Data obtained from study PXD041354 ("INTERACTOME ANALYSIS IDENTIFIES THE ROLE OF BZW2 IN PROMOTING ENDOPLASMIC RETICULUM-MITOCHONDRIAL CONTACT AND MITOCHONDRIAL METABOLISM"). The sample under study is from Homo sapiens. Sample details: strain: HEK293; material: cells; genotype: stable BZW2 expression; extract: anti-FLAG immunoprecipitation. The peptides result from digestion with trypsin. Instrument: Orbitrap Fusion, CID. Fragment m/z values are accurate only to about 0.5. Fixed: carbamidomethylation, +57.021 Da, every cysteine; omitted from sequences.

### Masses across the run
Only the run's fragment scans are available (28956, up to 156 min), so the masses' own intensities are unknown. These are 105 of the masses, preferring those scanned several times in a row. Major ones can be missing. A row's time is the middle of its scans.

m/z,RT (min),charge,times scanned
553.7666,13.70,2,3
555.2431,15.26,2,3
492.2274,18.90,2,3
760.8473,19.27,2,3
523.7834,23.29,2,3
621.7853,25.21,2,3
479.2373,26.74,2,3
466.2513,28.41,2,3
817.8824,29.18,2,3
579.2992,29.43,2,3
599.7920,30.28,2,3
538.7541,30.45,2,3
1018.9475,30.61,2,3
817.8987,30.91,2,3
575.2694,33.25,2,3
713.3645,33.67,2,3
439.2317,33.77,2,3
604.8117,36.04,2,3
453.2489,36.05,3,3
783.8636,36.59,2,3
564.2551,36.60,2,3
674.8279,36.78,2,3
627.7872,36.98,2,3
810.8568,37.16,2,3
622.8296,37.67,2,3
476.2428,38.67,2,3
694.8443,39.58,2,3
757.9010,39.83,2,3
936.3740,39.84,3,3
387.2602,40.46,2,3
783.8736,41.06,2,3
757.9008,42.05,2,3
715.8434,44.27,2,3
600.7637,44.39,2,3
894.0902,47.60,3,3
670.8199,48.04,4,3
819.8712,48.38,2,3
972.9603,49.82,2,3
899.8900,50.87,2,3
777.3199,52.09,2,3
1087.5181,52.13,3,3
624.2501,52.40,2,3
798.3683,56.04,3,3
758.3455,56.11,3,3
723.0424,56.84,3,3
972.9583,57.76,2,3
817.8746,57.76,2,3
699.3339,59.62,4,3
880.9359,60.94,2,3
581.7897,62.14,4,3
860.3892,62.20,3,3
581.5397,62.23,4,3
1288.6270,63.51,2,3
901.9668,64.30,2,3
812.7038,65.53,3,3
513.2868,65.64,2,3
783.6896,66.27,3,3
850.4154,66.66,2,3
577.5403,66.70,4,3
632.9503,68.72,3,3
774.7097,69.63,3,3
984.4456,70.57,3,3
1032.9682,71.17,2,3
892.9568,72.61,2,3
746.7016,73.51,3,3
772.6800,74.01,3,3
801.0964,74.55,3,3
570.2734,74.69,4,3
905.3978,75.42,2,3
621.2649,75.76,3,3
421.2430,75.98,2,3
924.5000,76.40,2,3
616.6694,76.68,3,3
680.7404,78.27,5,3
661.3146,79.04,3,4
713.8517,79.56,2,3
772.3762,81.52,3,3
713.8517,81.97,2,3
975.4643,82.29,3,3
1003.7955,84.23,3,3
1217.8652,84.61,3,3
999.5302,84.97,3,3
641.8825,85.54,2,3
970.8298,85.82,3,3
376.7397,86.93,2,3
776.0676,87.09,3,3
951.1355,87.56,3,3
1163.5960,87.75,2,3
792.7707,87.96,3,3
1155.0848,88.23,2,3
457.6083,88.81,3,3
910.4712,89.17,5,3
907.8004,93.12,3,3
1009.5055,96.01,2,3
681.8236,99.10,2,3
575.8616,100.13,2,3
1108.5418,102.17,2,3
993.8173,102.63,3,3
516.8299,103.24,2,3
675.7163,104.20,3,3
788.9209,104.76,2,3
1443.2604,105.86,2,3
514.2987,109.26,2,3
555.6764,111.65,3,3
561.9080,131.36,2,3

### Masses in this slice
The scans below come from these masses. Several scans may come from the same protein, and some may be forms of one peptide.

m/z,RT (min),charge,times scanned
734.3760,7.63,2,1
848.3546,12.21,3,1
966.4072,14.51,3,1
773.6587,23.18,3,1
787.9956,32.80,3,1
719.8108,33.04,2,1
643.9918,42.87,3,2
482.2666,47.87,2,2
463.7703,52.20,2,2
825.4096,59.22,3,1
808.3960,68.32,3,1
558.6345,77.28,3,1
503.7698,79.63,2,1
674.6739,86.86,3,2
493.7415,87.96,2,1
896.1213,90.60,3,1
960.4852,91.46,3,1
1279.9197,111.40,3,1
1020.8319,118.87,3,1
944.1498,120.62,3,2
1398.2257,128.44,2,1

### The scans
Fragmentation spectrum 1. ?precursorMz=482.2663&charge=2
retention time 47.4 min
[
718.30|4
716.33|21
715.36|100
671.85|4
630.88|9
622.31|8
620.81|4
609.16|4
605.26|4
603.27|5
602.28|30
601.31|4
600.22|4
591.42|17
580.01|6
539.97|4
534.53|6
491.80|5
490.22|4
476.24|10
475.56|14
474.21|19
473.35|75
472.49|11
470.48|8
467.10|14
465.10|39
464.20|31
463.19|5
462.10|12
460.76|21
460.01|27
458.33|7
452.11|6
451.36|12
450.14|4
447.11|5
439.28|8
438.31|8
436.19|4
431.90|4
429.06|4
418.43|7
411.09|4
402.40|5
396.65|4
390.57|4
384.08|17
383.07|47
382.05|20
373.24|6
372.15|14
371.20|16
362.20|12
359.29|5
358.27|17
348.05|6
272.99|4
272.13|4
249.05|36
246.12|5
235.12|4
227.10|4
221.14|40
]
Assignment: TFLQDLAR (confidence 99%)
Peak identities: 246.12: y2+ +AR; 474.21: y4+ +DL; 602.28: y5+ +Q; 715.36: y6+ +L; 358.27: y6++; 249.05: b2+ +TF; 362.20: b3+ +L; 490.22: b4+ +Q; 605.26: b5+ +D; 718.30: b6+ +L; 221.14: a2+; 473.35: precursor-H2O++; 603.27: y5+ isotope; 716.33: y6+ isotope

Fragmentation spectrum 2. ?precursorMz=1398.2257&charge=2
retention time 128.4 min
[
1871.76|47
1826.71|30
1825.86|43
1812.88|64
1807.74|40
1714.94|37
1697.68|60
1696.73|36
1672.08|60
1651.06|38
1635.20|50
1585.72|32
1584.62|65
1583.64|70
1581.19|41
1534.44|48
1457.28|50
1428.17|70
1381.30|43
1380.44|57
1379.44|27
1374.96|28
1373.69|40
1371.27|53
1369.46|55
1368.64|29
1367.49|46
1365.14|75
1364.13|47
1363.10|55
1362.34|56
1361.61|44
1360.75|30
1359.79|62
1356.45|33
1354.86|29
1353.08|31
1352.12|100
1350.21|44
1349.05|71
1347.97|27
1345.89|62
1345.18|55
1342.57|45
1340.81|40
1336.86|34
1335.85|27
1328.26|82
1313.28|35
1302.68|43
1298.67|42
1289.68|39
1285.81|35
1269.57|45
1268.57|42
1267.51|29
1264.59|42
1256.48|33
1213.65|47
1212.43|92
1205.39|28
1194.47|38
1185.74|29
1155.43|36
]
Assignment: GILVASDSGAVELWELDENETLIVSK(+8.01) (confidence 70%); alternatively something else (confidence 30%)
Peak identities: 1155.43: y10+; 1268.57: y11+ +L; 1583.64: y13+ +WE; 1696.73: y14+ +L; 1825.86: y15+ +E; 1313.28: y24++; 1584.62: y13+ isotope; 1826.71: y15+ isotope

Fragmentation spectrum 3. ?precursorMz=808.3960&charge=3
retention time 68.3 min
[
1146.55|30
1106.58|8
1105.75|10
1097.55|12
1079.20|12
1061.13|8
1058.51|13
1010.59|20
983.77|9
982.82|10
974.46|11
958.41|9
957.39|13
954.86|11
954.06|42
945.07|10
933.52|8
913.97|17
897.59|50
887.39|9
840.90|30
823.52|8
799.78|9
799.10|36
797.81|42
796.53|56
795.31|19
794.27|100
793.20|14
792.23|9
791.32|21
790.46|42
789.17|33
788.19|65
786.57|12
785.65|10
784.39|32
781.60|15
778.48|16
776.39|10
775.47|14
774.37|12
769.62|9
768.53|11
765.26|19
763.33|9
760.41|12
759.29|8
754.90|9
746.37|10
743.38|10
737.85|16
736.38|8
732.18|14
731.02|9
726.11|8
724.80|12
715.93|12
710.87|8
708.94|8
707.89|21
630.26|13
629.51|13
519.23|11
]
Assignment: (+43.01)-SGDTLLLLHHGDFSAEEVFHR (confidence 35%); alternatively something else (confidence 65%)
Peak identities: 887.39: y7+; 974.46: y8+ +S; 715.93: y12++; 784.39: y13++ +H; 840.90: y14++ +L; 897.59: y15++ +L; 954.06: y16++ +L; 1010.59: y17++ +L; 1061.13: y18++ +T; 743.38: b7+; 933.52: b17++

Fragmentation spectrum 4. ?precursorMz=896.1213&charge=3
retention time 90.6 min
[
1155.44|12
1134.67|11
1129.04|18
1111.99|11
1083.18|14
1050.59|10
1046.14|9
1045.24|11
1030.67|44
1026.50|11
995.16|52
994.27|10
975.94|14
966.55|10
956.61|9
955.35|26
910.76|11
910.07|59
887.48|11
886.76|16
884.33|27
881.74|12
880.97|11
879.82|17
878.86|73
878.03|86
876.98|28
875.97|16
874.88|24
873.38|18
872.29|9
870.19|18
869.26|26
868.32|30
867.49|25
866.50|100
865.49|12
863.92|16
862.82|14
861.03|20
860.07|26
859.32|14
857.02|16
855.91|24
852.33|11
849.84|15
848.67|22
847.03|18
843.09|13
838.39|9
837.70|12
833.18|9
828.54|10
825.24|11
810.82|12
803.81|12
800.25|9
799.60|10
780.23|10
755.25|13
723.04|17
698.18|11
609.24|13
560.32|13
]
Assignment: (+43.01)-VSFSYAGLSGDDPDLGPAHVVTVIAR (confidence 40%); alternatively something else (confidence 60%)
Peak identities: 723.04: y14++; 866.50: y17++ +GDD; 910.07: y18++ +S; 966.55: y19++ +L; 995.16: y20++ +G; 1030.67: y21++ +A; 1111.99: y22++ +Y; 698.18: b6+; 755.25: b7+ +G; 868.32: b8+ +L; 955.35: b9+ +S; 609.24: b5-H2O+

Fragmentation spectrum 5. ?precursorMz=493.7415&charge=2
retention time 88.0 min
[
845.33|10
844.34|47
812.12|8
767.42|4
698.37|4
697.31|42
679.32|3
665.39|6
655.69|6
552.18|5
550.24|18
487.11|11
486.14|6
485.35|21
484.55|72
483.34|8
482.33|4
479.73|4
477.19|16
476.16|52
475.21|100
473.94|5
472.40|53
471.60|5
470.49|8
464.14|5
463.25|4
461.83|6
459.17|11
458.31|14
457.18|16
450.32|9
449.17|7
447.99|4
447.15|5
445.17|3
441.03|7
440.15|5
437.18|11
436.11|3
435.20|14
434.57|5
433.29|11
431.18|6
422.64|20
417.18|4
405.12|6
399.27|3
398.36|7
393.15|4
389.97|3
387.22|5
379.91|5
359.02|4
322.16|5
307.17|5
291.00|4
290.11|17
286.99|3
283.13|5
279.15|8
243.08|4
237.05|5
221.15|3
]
Assignment: (+43.01)-VFFDLM(+15.99)R (confidence 85%); alternatively something else (confidence 15%)
Peak identities: 322.16: y2+ +M(+15.99)R; 435.20: y3+ +L; 550.24: y4+ +D; 697.31: y5+ +F; 844.34: y6+ +F; 422.64: y6++; 290.11: b2+ +(+43.01)-VF; 437.18: b3+ +F; 552.18: b4+ +D; 665.39: b5+ +L; 417.18: y3-H2O+; 679.32: y5-H2O+; 484.55: precursor-H2O++; 436.11: y3+ isotope; 698.37: y5+ isotope; 845.33: y6+ isotope

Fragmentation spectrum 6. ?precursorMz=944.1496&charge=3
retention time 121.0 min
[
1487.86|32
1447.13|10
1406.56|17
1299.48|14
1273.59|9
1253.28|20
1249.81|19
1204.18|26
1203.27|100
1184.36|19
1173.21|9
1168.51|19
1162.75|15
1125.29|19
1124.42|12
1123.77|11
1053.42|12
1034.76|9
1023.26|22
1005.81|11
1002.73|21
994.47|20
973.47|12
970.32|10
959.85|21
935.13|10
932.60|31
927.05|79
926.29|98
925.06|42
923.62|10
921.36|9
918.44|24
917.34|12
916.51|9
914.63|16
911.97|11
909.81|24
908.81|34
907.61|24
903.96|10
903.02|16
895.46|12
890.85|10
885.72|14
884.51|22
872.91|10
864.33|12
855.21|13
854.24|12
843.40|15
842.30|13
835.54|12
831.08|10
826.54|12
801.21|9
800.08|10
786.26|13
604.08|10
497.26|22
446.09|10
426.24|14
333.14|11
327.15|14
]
Assignment: (+43.01)-GILVASDSGAVELWELDENETLIVSK (confidence 40%); alternatively something else (confidence 60%)
Peak identities: 333.14: y3+ +VSK; 446.09: y4+ +I; 994.47: y17++; 1023.26: y18++ +G; 1203.27: y22++; 327.15: b3+ +(+43.01)-GIL; 426.24: b4+ +V; 497.26: b5+ +A; 843.40: b9+; 842.30: b16++; 1249.81: b23++; 1299.48: b24++ +V; 786.26: b8+ or b15++; 1124.42: y20++ or b12-H2O+

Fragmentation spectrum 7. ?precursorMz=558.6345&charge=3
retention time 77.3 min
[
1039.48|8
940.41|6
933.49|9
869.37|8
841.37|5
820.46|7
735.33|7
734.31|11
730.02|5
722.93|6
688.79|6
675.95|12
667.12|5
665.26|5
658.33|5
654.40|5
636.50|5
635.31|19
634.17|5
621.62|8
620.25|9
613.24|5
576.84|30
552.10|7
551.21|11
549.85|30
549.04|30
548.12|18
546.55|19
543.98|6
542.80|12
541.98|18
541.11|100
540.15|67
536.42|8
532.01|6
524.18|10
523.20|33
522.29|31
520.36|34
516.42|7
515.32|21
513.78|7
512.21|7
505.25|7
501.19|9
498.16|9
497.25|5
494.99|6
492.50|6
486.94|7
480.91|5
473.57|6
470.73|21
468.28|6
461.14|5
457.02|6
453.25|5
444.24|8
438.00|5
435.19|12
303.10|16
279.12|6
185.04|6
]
Assignment: VWDLAQQVVLSSYR(+10.01) (confidence 90%)
Peak identities: 185.04: y1+ +R(+10.01); 435.19: y3+ +SY; 522.29: y4+ +S; 635.31: y5+ +L; 734.31: y6+ +V; 841.37: b7+; 940.41: b8+ +V; 470.73: b8++; 1039.48: b9+ +V; 520.36: b9++; 576.84: b10++ +L; 620.25: b11++ +S; 505.25: y4-NH3+; 536.42: y9-H2O++; 636.50: y5+ isotope

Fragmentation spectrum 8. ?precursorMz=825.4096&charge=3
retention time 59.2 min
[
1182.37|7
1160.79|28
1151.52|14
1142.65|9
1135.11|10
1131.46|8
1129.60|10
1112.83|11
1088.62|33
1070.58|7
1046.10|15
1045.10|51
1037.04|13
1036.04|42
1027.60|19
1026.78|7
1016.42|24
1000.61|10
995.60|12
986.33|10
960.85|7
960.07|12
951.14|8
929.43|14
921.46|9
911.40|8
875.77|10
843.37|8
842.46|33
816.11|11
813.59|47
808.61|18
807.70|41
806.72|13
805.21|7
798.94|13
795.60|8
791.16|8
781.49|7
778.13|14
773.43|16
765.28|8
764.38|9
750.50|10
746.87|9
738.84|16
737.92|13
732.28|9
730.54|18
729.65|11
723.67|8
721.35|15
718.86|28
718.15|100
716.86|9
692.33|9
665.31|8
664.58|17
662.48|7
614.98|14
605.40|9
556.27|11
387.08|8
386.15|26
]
Assignment: YEHDDIVSTVSVLSSGTQAVSGSK(+8.01) (confidence 90%)
Peak identities: 386.15: y4+; 556.27: y6+ +AV; 842.46: y9+ +GTQ; 929.43: y10+ +S; 1016.42: y11+ +S; 1129.60: y12+ +L; 614.98: y13++ +V; 773.43: b14++; 960.07: b18++; 995.60: b19++ +A; 1045.10: b20++ +V; 1088.62: b21++ +S; 1160.79: b23++ +GS; 911.40: y10-H2O+; 764.38: b14-H2O++; 1036.04: b20-H2O++; 1151.52: b23-H2O++; 1131.46: a10+; 843.37: y9+ isotope

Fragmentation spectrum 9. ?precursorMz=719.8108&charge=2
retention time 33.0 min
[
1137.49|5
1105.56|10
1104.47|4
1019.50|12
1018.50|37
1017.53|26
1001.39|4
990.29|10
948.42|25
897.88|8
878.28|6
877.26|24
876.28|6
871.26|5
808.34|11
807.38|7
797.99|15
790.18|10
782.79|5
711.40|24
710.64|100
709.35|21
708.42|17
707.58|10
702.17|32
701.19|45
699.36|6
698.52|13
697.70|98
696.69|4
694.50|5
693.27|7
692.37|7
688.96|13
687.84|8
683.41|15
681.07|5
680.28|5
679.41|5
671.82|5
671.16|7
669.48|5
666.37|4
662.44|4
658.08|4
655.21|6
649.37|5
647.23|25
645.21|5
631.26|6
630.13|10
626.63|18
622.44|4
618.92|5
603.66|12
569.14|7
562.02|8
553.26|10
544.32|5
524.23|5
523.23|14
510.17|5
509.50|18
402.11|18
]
Assignment: DSVFLSCSEDNR(+10.01) (confidence 90%)
Peak identities: 630.13: y5+; 790.18: y6+ +C; 877.26: y7+ +S; 990.29: y8+ +L; 1137.49: y9+ +F; 662.44: y11++ +SV; 649.37: b6+; 544.32: b5-H2O+; 710.64: precursor-H2O++

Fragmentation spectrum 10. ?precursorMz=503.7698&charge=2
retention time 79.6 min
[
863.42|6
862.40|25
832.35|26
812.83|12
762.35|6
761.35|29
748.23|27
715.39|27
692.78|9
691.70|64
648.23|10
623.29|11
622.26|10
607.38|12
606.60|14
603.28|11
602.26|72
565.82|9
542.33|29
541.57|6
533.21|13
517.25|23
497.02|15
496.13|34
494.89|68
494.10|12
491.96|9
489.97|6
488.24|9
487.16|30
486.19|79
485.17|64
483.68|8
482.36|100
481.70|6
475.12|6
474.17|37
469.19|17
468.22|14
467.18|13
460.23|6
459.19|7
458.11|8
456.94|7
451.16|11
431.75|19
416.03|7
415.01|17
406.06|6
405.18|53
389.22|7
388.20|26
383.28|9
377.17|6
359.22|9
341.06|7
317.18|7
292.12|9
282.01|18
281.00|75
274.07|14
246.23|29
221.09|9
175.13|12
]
Compared with scan 1, this peptide measures about 43.01 Da heavier. Recurring here: scan 1's y2+, y4+, y5+ and y6+. Moved by the same mass: scan 1's b2+ to 292.12, b3+ to 405.18, b4+ to 533.21, b5+ to 648.23, b6+ to 761.35.
Assignment: (+43.01)-TFLQDLAR (confidence 90%)
Peak identities: 175.13: y1+ +R; 246.23: y2+ +A; 359.22: y3+ +L; 474.17: y4+ +D; 602.26: y5+ +Q; 715.39: y6+ +L; 862.40: y7+ +F; 431.75: y7++; 292.12: b2+ +(+43.01)-TF; 405.18: b3+ +L; 533.21: b4+ +Q; 648.23: b5+ +D; 761.35: b6+ +L; 832.35: b7+ +A; 274.07: b2-H2O+; 377.17: a3+; 494.89: precursor-H2O++; 406.06: b3+ isotope; 475.12: y4+ isotope; 603.28: y5+ isotope; 762.35: b6+ isotope; 863.42: y7+ isotope

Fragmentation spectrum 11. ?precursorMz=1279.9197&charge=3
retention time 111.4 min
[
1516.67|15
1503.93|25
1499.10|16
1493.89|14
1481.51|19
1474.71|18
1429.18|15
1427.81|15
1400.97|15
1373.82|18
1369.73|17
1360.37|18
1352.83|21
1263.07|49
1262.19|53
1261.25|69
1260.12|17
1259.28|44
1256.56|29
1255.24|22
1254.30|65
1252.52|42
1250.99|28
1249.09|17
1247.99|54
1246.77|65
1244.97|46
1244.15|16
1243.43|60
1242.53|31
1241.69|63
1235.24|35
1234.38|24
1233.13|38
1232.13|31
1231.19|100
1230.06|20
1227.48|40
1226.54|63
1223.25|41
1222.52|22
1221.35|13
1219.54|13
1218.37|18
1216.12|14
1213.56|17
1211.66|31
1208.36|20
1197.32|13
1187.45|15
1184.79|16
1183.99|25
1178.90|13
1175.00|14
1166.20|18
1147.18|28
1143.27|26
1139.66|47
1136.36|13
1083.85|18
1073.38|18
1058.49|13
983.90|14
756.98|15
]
Assignment: IYEGQ(+0.98)VEVTGDEYNVESIDGQPGAFTCYLDAGLAR (confidence 10%); alternatively CSGVLHMVIAEGTSHVESCSSDEEGGLYEGKGWLR with an M+1 precursor (confidence 10%); alternatively IYEGQVEVTGDEYN(+0.98)VESIDGQPGAFTCYLDAGLAR (confidence 10%); alternatively IYEGQVEVTGDEYNVESIDGQ(+0.98)PGAFTCYLDAGLAR (confidence 10%); alternatively something else (confidence 60%)
Peak identities under the best match: 1139.66: y10+; 1259.28: y23++

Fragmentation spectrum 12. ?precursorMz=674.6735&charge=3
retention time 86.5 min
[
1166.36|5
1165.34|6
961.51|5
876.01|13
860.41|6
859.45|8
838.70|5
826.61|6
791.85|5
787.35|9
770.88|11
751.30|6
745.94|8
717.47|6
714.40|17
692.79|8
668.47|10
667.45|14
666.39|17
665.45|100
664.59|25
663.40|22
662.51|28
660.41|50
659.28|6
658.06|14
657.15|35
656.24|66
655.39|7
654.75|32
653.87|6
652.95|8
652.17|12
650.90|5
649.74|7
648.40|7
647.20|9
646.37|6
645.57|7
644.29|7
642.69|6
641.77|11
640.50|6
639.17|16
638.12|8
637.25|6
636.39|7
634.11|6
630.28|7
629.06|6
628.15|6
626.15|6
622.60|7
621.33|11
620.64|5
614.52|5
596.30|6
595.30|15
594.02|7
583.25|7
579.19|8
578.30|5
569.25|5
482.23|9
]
Assignment: DGVFLYFEDNAGVIVNNK(+8.01) (confidence 80%); alternatively something else (confidence 20%)
Peak identities: 482.23: y4+; 595.30: y5+ +I; 745.94: y13++; 876.01: y15++ +FL; 714.40: b13++; 770.88: b14++ +I; 664.59: y12++ or b12++; 596.30: y5+ isotope

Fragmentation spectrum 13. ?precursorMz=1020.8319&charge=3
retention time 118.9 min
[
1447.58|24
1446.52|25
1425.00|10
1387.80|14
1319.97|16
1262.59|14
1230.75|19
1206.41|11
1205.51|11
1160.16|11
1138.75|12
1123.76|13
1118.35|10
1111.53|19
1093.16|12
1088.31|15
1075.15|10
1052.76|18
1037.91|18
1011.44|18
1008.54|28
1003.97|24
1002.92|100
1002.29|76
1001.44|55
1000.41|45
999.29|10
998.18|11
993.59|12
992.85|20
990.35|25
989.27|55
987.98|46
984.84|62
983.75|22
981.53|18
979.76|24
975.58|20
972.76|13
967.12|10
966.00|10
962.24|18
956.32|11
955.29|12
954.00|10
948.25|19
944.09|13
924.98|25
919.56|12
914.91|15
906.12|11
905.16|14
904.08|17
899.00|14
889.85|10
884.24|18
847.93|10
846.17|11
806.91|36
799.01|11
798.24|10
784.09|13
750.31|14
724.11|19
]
Assignment: no peptide assigned

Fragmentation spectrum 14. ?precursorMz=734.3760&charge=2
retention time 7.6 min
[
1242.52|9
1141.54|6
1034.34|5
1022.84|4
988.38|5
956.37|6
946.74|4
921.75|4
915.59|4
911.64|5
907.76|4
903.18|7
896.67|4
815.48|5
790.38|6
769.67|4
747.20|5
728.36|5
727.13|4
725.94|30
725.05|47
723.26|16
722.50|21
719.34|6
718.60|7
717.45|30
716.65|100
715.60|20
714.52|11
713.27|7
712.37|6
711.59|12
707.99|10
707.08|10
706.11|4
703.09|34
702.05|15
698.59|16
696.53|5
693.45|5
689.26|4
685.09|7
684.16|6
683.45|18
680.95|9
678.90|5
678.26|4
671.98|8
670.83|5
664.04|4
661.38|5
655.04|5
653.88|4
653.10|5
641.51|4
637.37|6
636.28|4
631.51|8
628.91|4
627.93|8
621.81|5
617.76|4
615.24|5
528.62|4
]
Assignment: no peptide assigned

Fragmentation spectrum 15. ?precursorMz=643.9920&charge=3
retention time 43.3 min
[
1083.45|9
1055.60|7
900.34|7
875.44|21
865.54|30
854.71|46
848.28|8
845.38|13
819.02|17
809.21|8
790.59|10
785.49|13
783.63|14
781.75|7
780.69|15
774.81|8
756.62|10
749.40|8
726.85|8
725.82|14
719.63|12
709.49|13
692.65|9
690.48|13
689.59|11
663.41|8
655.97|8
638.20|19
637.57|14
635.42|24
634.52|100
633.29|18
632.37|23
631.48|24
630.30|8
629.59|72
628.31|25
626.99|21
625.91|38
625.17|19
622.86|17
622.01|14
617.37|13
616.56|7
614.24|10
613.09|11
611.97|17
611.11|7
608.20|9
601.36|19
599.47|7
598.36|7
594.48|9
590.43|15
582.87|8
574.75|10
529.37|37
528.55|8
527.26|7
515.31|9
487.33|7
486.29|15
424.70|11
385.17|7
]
Assignment: (+43.01)-HLAQLM(+15.99)ESIPHSPGPTR (confidence 20%); alternatively (+43.01)-HLAQIM(+15.99)ESIPHSPGPTR (confidence 20%); alternatively something else (confidence 60%)
Mass alone cannot separate the I and L versions.
Peak identities under the best match: 527.26: y5+; 848.28: y8+ +PHS; 424.70: y8++; 719.63: y13++; 783.63: y14++ +Q; 875.44: y16++ +LA; 590.43: b10++; 819.02: y15++ or b15-H2O++; 638.20: precursor-H2O+++

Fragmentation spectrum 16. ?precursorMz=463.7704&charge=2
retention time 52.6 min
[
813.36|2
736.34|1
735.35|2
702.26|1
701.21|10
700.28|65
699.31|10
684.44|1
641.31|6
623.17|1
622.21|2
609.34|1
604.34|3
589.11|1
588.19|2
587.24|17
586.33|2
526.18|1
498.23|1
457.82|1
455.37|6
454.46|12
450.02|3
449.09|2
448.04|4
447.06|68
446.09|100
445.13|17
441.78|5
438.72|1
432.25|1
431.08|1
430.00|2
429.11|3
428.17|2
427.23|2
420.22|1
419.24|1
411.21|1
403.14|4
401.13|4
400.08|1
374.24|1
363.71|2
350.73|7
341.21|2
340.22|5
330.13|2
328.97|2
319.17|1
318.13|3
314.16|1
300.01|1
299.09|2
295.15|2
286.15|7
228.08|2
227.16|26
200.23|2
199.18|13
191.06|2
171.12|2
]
Assignment: ILLWDTR(+10.01) (confidence 99%)
Peak identities: 286.15: y2+ +TR(+10.01); 401.13: y3+ +D; 587.24: y4+ +W; 700.28: y5+ +L; 350.73: y5++; 813.36: y6+ +L; 227.16: b2+ +IL; 340.22: b3+ +L; 641.31: b5+ +WD; 199.18: a2+; 454.46: precursor-H2O++; 588.19: y4+ isotope; 701.21: y5+ isotope

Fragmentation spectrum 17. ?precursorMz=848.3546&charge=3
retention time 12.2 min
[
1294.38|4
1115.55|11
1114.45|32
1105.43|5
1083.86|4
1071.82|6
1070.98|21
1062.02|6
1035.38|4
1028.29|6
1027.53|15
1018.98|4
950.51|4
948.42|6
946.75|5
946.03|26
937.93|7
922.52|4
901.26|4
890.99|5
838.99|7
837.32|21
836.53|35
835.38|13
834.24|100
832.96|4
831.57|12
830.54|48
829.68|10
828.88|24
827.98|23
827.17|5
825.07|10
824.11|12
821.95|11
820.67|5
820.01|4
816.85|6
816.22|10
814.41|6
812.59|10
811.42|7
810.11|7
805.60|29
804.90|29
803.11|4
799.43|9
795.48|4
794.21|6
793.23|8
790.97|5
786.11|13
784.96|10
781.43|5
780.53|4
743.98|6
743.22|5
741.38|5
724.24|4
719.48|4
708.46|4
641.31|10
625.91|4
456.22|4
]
Assignment: (+43.01)-SGQSSYGQHSSGSSQSSGYGQHGSR (confidence 35%); alternatively something else (confidence 65%)
Peak identities: 456.22: y4+; 641.31: y6+ +GQ; 948.42: y9+ +SGY; 625.91: y12++ +SQS; 741.38: y15++ +SGS; 784.96: y16++ +S; 946.03: y19++ +GQH; 1027.53: y20++ +Y; 1070.98: y21++ +S; 1114.45: y22++ +S; 786.11: y23+++ +Q

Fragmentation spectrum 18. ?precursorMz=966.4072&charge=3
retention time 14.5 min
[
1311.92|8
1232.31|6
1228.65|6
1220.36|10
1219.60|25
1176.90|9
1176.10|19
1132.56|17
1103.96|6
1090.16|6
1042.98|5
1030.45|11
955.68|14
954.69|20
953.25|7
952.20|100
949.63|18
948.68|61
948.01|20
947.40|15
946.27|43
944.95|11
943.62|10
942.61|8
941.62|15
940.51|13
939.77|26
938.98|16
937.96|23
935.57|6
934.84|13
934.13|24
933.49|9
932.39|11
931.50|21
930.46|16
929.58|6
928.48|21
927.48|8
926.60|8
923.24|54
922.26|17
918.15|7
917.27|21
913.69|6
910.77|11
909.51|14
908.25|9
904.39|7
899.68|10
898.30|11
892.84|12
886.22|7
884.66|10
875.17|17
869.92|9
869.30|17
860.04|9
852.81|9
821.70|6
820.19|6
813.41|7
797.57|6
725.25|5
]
Assignment: (+43.01)-SGSGQSSGFGQHGSGSGQSSGFGQHESGSGK (confidence 25%); alternatively something else (confidence 75%)
Peak identities: 886.22: y9+; 797.57: y17++; 937.96: y20++ +HGS; 1030.45: y22++ +GQ; 1103.96: y23++ +F; 1176.10: y25++ +SG; 1219.60: y26++ +S; 923.24: y30+++; 1232.31: b26++; 1132.56: y24++ or a12+

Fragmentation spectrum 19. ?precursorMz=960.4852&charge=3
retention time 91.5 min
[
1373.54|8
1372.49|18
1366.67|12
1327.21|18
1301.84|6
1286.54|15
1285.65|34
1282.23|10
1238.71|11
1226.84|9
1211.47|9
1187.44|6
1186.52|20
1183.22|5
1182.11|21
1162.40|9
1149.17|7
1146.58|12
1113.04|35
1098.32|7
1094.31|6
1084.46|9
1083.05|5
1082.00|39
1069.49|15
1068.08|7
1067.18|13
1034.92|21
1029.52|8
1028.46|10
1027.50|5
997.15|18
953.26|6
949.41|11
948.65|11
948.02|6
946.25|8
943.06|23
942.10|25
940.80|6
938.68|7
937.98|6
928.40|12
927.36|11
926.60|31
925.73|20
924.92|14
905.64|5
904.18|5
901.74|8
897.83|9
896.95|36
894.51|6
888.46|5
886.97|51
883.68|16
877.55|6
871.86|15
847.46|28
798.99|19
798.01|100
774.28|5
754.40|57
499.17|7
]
Assignment: (+43.01)-TATSLAEGLSLVVSPDSIHSVAPENEGR (confidence 35%); alternatively something else (confidence 65%)
Peak identities: 754.40: y14++; 798.01: y15++ +S; 847.46: y16++ +V; 896.95: y17++ +V; 997.15: y19++ +SL; 1082.00: y21++ +GL; 1146.58: y22++ +E; 1182.11: y23++ +A; 1238.71: y24++ +L; 1282.23: y25++ +S; 774.28: b8+; 1186.52: b12+; 1285.65: b13+ +V; 1372.49: b14+ +S; 499.17: b5-H2O+; 1069.49: b11-H2O+; 1187.44: b12+ isotope; 1286.54: b13+ isotope; 1373.54: b14+ isotope

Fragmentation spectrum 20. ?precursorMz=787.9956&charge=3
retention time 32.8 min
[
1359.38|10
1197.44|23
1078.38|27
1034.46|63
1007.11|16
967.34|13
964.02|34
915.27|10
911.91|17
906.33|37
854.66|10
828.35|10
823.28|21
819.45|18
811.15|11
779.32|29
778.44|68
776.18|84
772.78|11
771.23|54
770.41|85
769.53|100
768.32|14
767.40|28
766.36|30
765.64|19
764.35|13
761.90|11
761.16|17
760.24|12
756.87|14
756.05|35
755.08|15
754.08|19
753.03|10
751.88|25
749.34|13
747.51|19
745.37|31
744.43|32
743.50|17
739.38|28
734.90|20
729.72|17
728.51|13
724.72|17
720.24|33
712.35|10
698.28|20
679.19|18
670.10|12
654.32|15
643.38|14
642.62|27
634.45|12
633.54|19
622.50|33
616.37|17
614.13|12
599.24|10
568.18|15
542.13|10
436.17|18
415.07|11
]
Assignment: (+43.01)-HGSGSGQSSSYGPYGSGSGWSSSR (confidence 70%); alternatively something else (confidence 30%)
Peak identities: 436.17: y4+; 622.50: y5+ +W; 679.19: y6+ +G; 766.36: y7+ +S; 823.28: y8+ +G; 967.34: y10+ +GS; 614.13: y12++ +PY; 724.72: y14++ +YG; 654.32: b7+; 828.35: b9+ +SS; 915.27: b10+ +S; 1078.38: b11+ +Y; 568.18: b12++ +G; 698.28: b14++ +PY; 964.02: b20++; 749.34: y7-NH3+

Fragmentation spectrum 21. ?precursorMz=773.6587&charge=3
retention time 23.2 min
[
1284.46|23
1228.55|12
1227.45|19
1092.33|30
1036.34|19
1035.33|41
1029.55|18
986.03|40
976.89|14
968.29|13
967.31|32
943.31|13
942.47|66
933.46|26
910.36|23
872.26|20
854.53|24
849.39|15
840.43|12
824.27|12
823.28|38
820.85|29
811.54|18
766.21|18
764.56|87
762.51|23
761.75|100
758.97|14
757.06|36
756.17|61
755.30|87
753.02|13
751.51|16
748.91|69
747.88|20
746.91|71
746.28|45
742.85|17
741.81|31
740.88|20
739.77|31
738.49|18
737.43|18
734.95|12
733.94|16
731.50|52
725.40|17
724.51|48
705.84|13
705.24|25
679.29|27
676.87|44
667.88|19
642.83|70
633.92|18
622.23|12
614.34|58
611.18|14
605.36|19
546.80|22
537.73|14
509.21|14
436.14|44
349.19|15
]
Assignment: HGSGSGQSSSYGPYGSGSGWSSSR (confidence 99%)
Peak identities: 349.19: y3+ +SSR; 436.14: y4+ +S; 622.23: y5+ +W; 679.29: y6+ +G; 766.21: y7+ +S; 823.28: y8+ +G; 910.36: y9+ +S; 967.31: y10+ +G; 1227.45: y12+ +PY; 614.34: y12++; 1284.46: y13+ +G; 642.83: y13++; 724.51: y14++ +Y; 811.54: y16++ +SS; 611.18: b7+; 872.26: b10+ +SSS; 1035.33: b11+ +Y; 1092.33: b12+ +G; 546.80: b12++; 676.87: b14++ +PY; 705.24: b15++ +G; 748.91: b16++ +S; 820.85: b18++ +GS; 849.39: b19++ +G; 942.47: b20++ +W; 986.03: b21++ +S; 1029.55: b22++ +S; 537.73: b12-H2O++; 667.88: b14-H2O++; 739.77: b16-H2O++; 840.43: b19-H2O++; 933.46: b20-H2O++; 976.89: b21-H2O++; 824.27: y8+ isotope; 968.29: y10+ isotope; 1036.34: b11+ isotope; 1228.55: y12+ isotope

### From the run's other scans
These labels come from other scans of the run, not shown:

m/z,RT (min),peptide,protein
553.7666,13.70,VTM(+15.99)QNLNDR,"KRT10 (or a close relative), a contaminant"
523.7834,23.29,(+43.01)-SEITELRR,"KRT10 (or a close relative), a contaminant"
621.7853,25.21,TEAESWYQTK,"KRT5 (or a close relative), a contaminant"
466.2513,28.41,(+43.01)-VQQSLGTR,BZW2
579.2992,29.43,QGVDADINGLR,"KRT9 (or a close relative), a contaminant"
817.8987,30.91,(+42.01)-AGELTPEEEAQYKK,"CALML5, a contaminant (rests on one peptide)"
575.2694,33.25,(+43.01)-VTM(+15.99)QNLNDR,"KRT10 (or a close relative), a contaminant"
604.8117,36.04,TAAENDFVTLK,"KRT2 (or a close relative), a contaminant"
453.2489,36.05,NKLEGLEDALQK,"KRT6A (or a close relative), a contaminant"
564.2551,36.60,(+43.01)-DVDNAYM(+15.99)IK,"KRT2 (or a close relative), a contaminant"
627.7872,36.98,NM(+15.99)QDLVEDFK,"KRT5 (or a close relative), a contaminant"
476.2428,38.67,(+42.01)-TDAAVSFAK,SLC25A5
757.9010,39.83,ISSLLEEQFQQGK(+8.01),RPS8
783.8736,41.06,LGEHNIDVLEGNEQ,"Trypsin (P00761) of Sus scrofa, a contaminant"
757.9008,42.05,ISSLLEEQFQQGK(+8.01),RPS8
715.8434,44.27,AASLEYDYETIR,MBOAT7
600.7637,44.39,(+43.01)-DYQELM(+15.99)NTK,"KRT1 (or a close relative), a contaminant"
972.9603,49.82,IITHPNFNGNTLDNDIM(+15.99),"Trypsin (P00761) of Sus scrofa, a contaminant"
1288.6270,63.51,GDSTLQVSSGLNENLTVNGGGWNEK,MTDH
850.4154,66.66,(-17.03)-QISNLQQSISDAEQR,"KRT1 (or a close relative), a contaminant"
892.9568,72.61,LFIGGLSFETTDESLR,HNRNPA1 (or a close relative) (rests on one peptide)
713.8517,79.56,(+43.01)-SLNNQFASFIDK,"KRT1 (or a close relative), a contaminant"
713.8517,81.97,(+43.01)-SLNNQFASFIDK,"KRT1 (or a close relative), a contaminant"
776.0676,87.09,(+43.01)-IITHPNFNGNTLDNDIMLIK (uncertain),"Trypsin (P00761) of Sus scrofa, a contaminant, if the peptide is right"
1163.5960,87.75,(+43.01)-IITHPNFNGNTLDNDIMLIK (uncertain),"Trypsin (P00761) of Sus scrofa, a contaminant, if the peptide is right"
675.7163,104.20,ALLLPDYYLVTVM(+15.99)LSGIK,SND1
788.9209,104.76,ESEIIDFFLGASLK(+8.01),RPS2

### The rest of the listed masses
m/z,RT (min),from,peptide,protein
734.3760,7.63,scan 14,not assigned,-
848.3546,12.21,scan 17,(+43.01)-SGQSSYGQHSSGSSQSSGYGQHGSR (only a guess),"FLG2, a contaminant, if the peptide is right"
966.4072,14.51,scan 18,(+43.01)-SGSGQSSGFGQHGSGSGQSSGFGQHESGSGK (only a guess),"FLG2, a contaminant, if the peptide is right"
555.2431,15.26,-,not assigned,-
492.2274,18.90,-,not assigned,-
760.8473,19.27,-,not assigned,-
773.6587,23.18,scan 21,HGSGSGQSSSYGPYGSGSGWSSSR,"HRNR, a contaminant"
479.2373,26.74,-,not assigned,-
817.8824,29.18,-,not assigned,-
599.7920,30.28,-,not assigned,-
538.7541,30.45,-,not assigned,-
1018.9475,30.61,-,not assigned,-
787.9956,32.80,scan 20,(+43.01)-HGSGSGQSSSYGPYGSGSGWSSSR (uncertain),"HRNR, a contaminant, if the peptide is right"
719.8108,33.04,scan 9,DSVFLSCSEDNR(+10.01),WDR77
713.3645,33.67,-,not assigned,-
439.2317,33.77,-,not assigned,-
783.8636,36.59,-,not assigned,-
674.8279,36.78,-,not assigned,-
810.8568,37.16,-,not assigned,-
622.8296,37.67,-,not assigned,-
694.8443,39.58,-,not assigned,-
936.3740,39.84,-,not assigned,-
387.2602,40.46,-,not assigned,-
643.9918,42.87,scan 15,(+43.01)-HLAQLM(+15.99)ESIPHSPGPTR (only a guess),"QPCTL, if the peptide is right"
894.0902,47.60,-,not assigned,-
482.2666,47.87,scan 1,TFLQDLAR,EI24
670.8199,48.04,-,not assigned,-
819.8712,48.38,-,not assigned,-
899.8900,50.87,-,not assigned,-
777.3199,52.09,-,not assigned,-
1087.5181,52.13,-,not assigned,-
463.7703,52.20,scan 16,ILLWDTR(+10.01),WDR77 (or a close relative)
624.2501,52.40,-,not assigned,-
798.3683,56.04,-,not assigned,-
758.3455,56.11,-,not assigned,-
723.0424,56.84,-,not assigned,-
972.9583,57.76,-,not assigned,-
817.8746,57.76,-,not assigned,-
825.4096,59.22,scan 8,YEHDDIVSTVSVLSSGTQAVSGSK(+8.01),WDR77
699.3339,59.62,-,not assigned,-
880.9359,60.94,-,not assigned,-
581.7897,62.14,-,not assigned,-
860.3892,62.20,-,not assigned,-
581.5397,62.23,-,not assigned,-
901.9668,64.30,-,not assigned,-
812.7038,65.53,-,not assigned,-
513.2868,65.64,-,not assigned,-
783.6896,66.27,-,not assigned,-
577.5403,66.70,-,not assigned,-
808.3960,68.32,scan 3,(+43.01)-SGDTLLLLHHGDFSAEEVFHR (only a guess),"TMEM43, if the peptide is right"
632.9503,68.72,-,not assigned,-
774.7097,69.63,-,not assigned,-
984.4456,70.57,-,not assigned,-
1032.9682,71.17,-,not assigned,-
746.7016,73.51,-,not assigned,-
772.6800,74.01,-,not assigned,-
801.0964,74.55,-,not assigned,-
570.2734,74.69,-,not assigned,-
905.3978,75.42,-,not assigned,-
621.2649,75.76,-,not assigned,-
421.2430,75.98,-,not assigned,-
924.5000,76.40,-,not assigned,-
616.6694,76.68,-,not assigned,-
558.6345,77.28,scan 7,VWDLAQQVVLSSYR(+10.01),WDR77
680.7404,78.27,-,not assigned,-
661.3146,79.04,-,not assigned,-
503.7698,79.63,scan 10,(+43.01)-TFLQDLAR,EI24
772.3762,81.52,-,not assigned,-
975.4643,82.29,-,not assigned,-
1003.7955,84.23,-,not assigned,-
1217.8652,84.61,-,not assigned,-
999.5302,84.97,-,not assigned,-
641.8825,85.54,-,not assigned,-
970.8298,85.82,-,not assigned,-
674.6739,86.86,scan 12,DGVFLYFEDNAGVIVNNK(+8.01) (uncertain),"RPL23, if the peptide is right"
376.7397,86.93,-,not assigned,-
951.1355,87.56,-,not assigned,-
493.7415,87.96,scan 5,(+43.01)-VFFDLM(+15.99)R,RALA (or a close relative)
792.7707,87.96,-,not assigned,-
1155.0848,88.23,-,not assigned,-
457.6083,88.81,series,"likely an ethoxylated polymer, in a series 44.026 Da apart in neutral mass",-
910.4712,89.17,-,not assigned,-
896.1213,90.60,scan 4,(+43.01)-VSFSYAGLSGDDPDLGPAHVVTVIAR (only a guess),"TMEM43, if the peptide is right"
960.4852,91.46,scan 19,(+43.01)-TATSLAEGLSLVVSPDSIHSVAPENEGR (only a guess),"TMEM43, if the peptide is right"
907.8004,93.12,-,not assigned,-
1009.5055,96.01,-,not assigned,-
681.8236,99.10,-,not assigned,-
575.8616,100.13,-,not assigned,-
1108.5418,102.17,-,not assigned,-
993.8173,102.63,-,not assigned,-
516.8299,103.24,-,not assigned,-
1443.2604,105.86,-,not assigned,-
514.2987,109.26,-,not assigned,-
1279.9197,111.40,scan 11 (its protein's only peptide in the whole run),IYEGQ(+0.98)VEVTGDEYNVESIDGQPGAFTCYLDAGLAR (only a guess),"RPL5, if the peptide is right (rests on one peptide)"
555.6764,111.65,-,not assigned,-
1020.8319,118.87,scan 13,not assigned,-
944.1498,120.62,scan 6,(+43.01)-GILVASDSGAVELWELDENETLIVSK (only a guess),"WDR77, if the peptide is right"
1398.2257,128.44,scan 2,GILVASDSGAVELWELDENETLIVSK(+8.01) (uncertain),"WDR77, if the peptide is right"
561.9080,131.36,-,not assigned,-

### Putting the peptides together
- Scans 7, 8, 9 and 16: 4 peptides of Methylosome protein WDR77 (WDR77, Q9BQA1). These scans cover residues 122-145, 151-164 and 180-198 of its 342 residues. 1 of the peptides could also come from a close relative. Scans 2 and 6 may belong here too.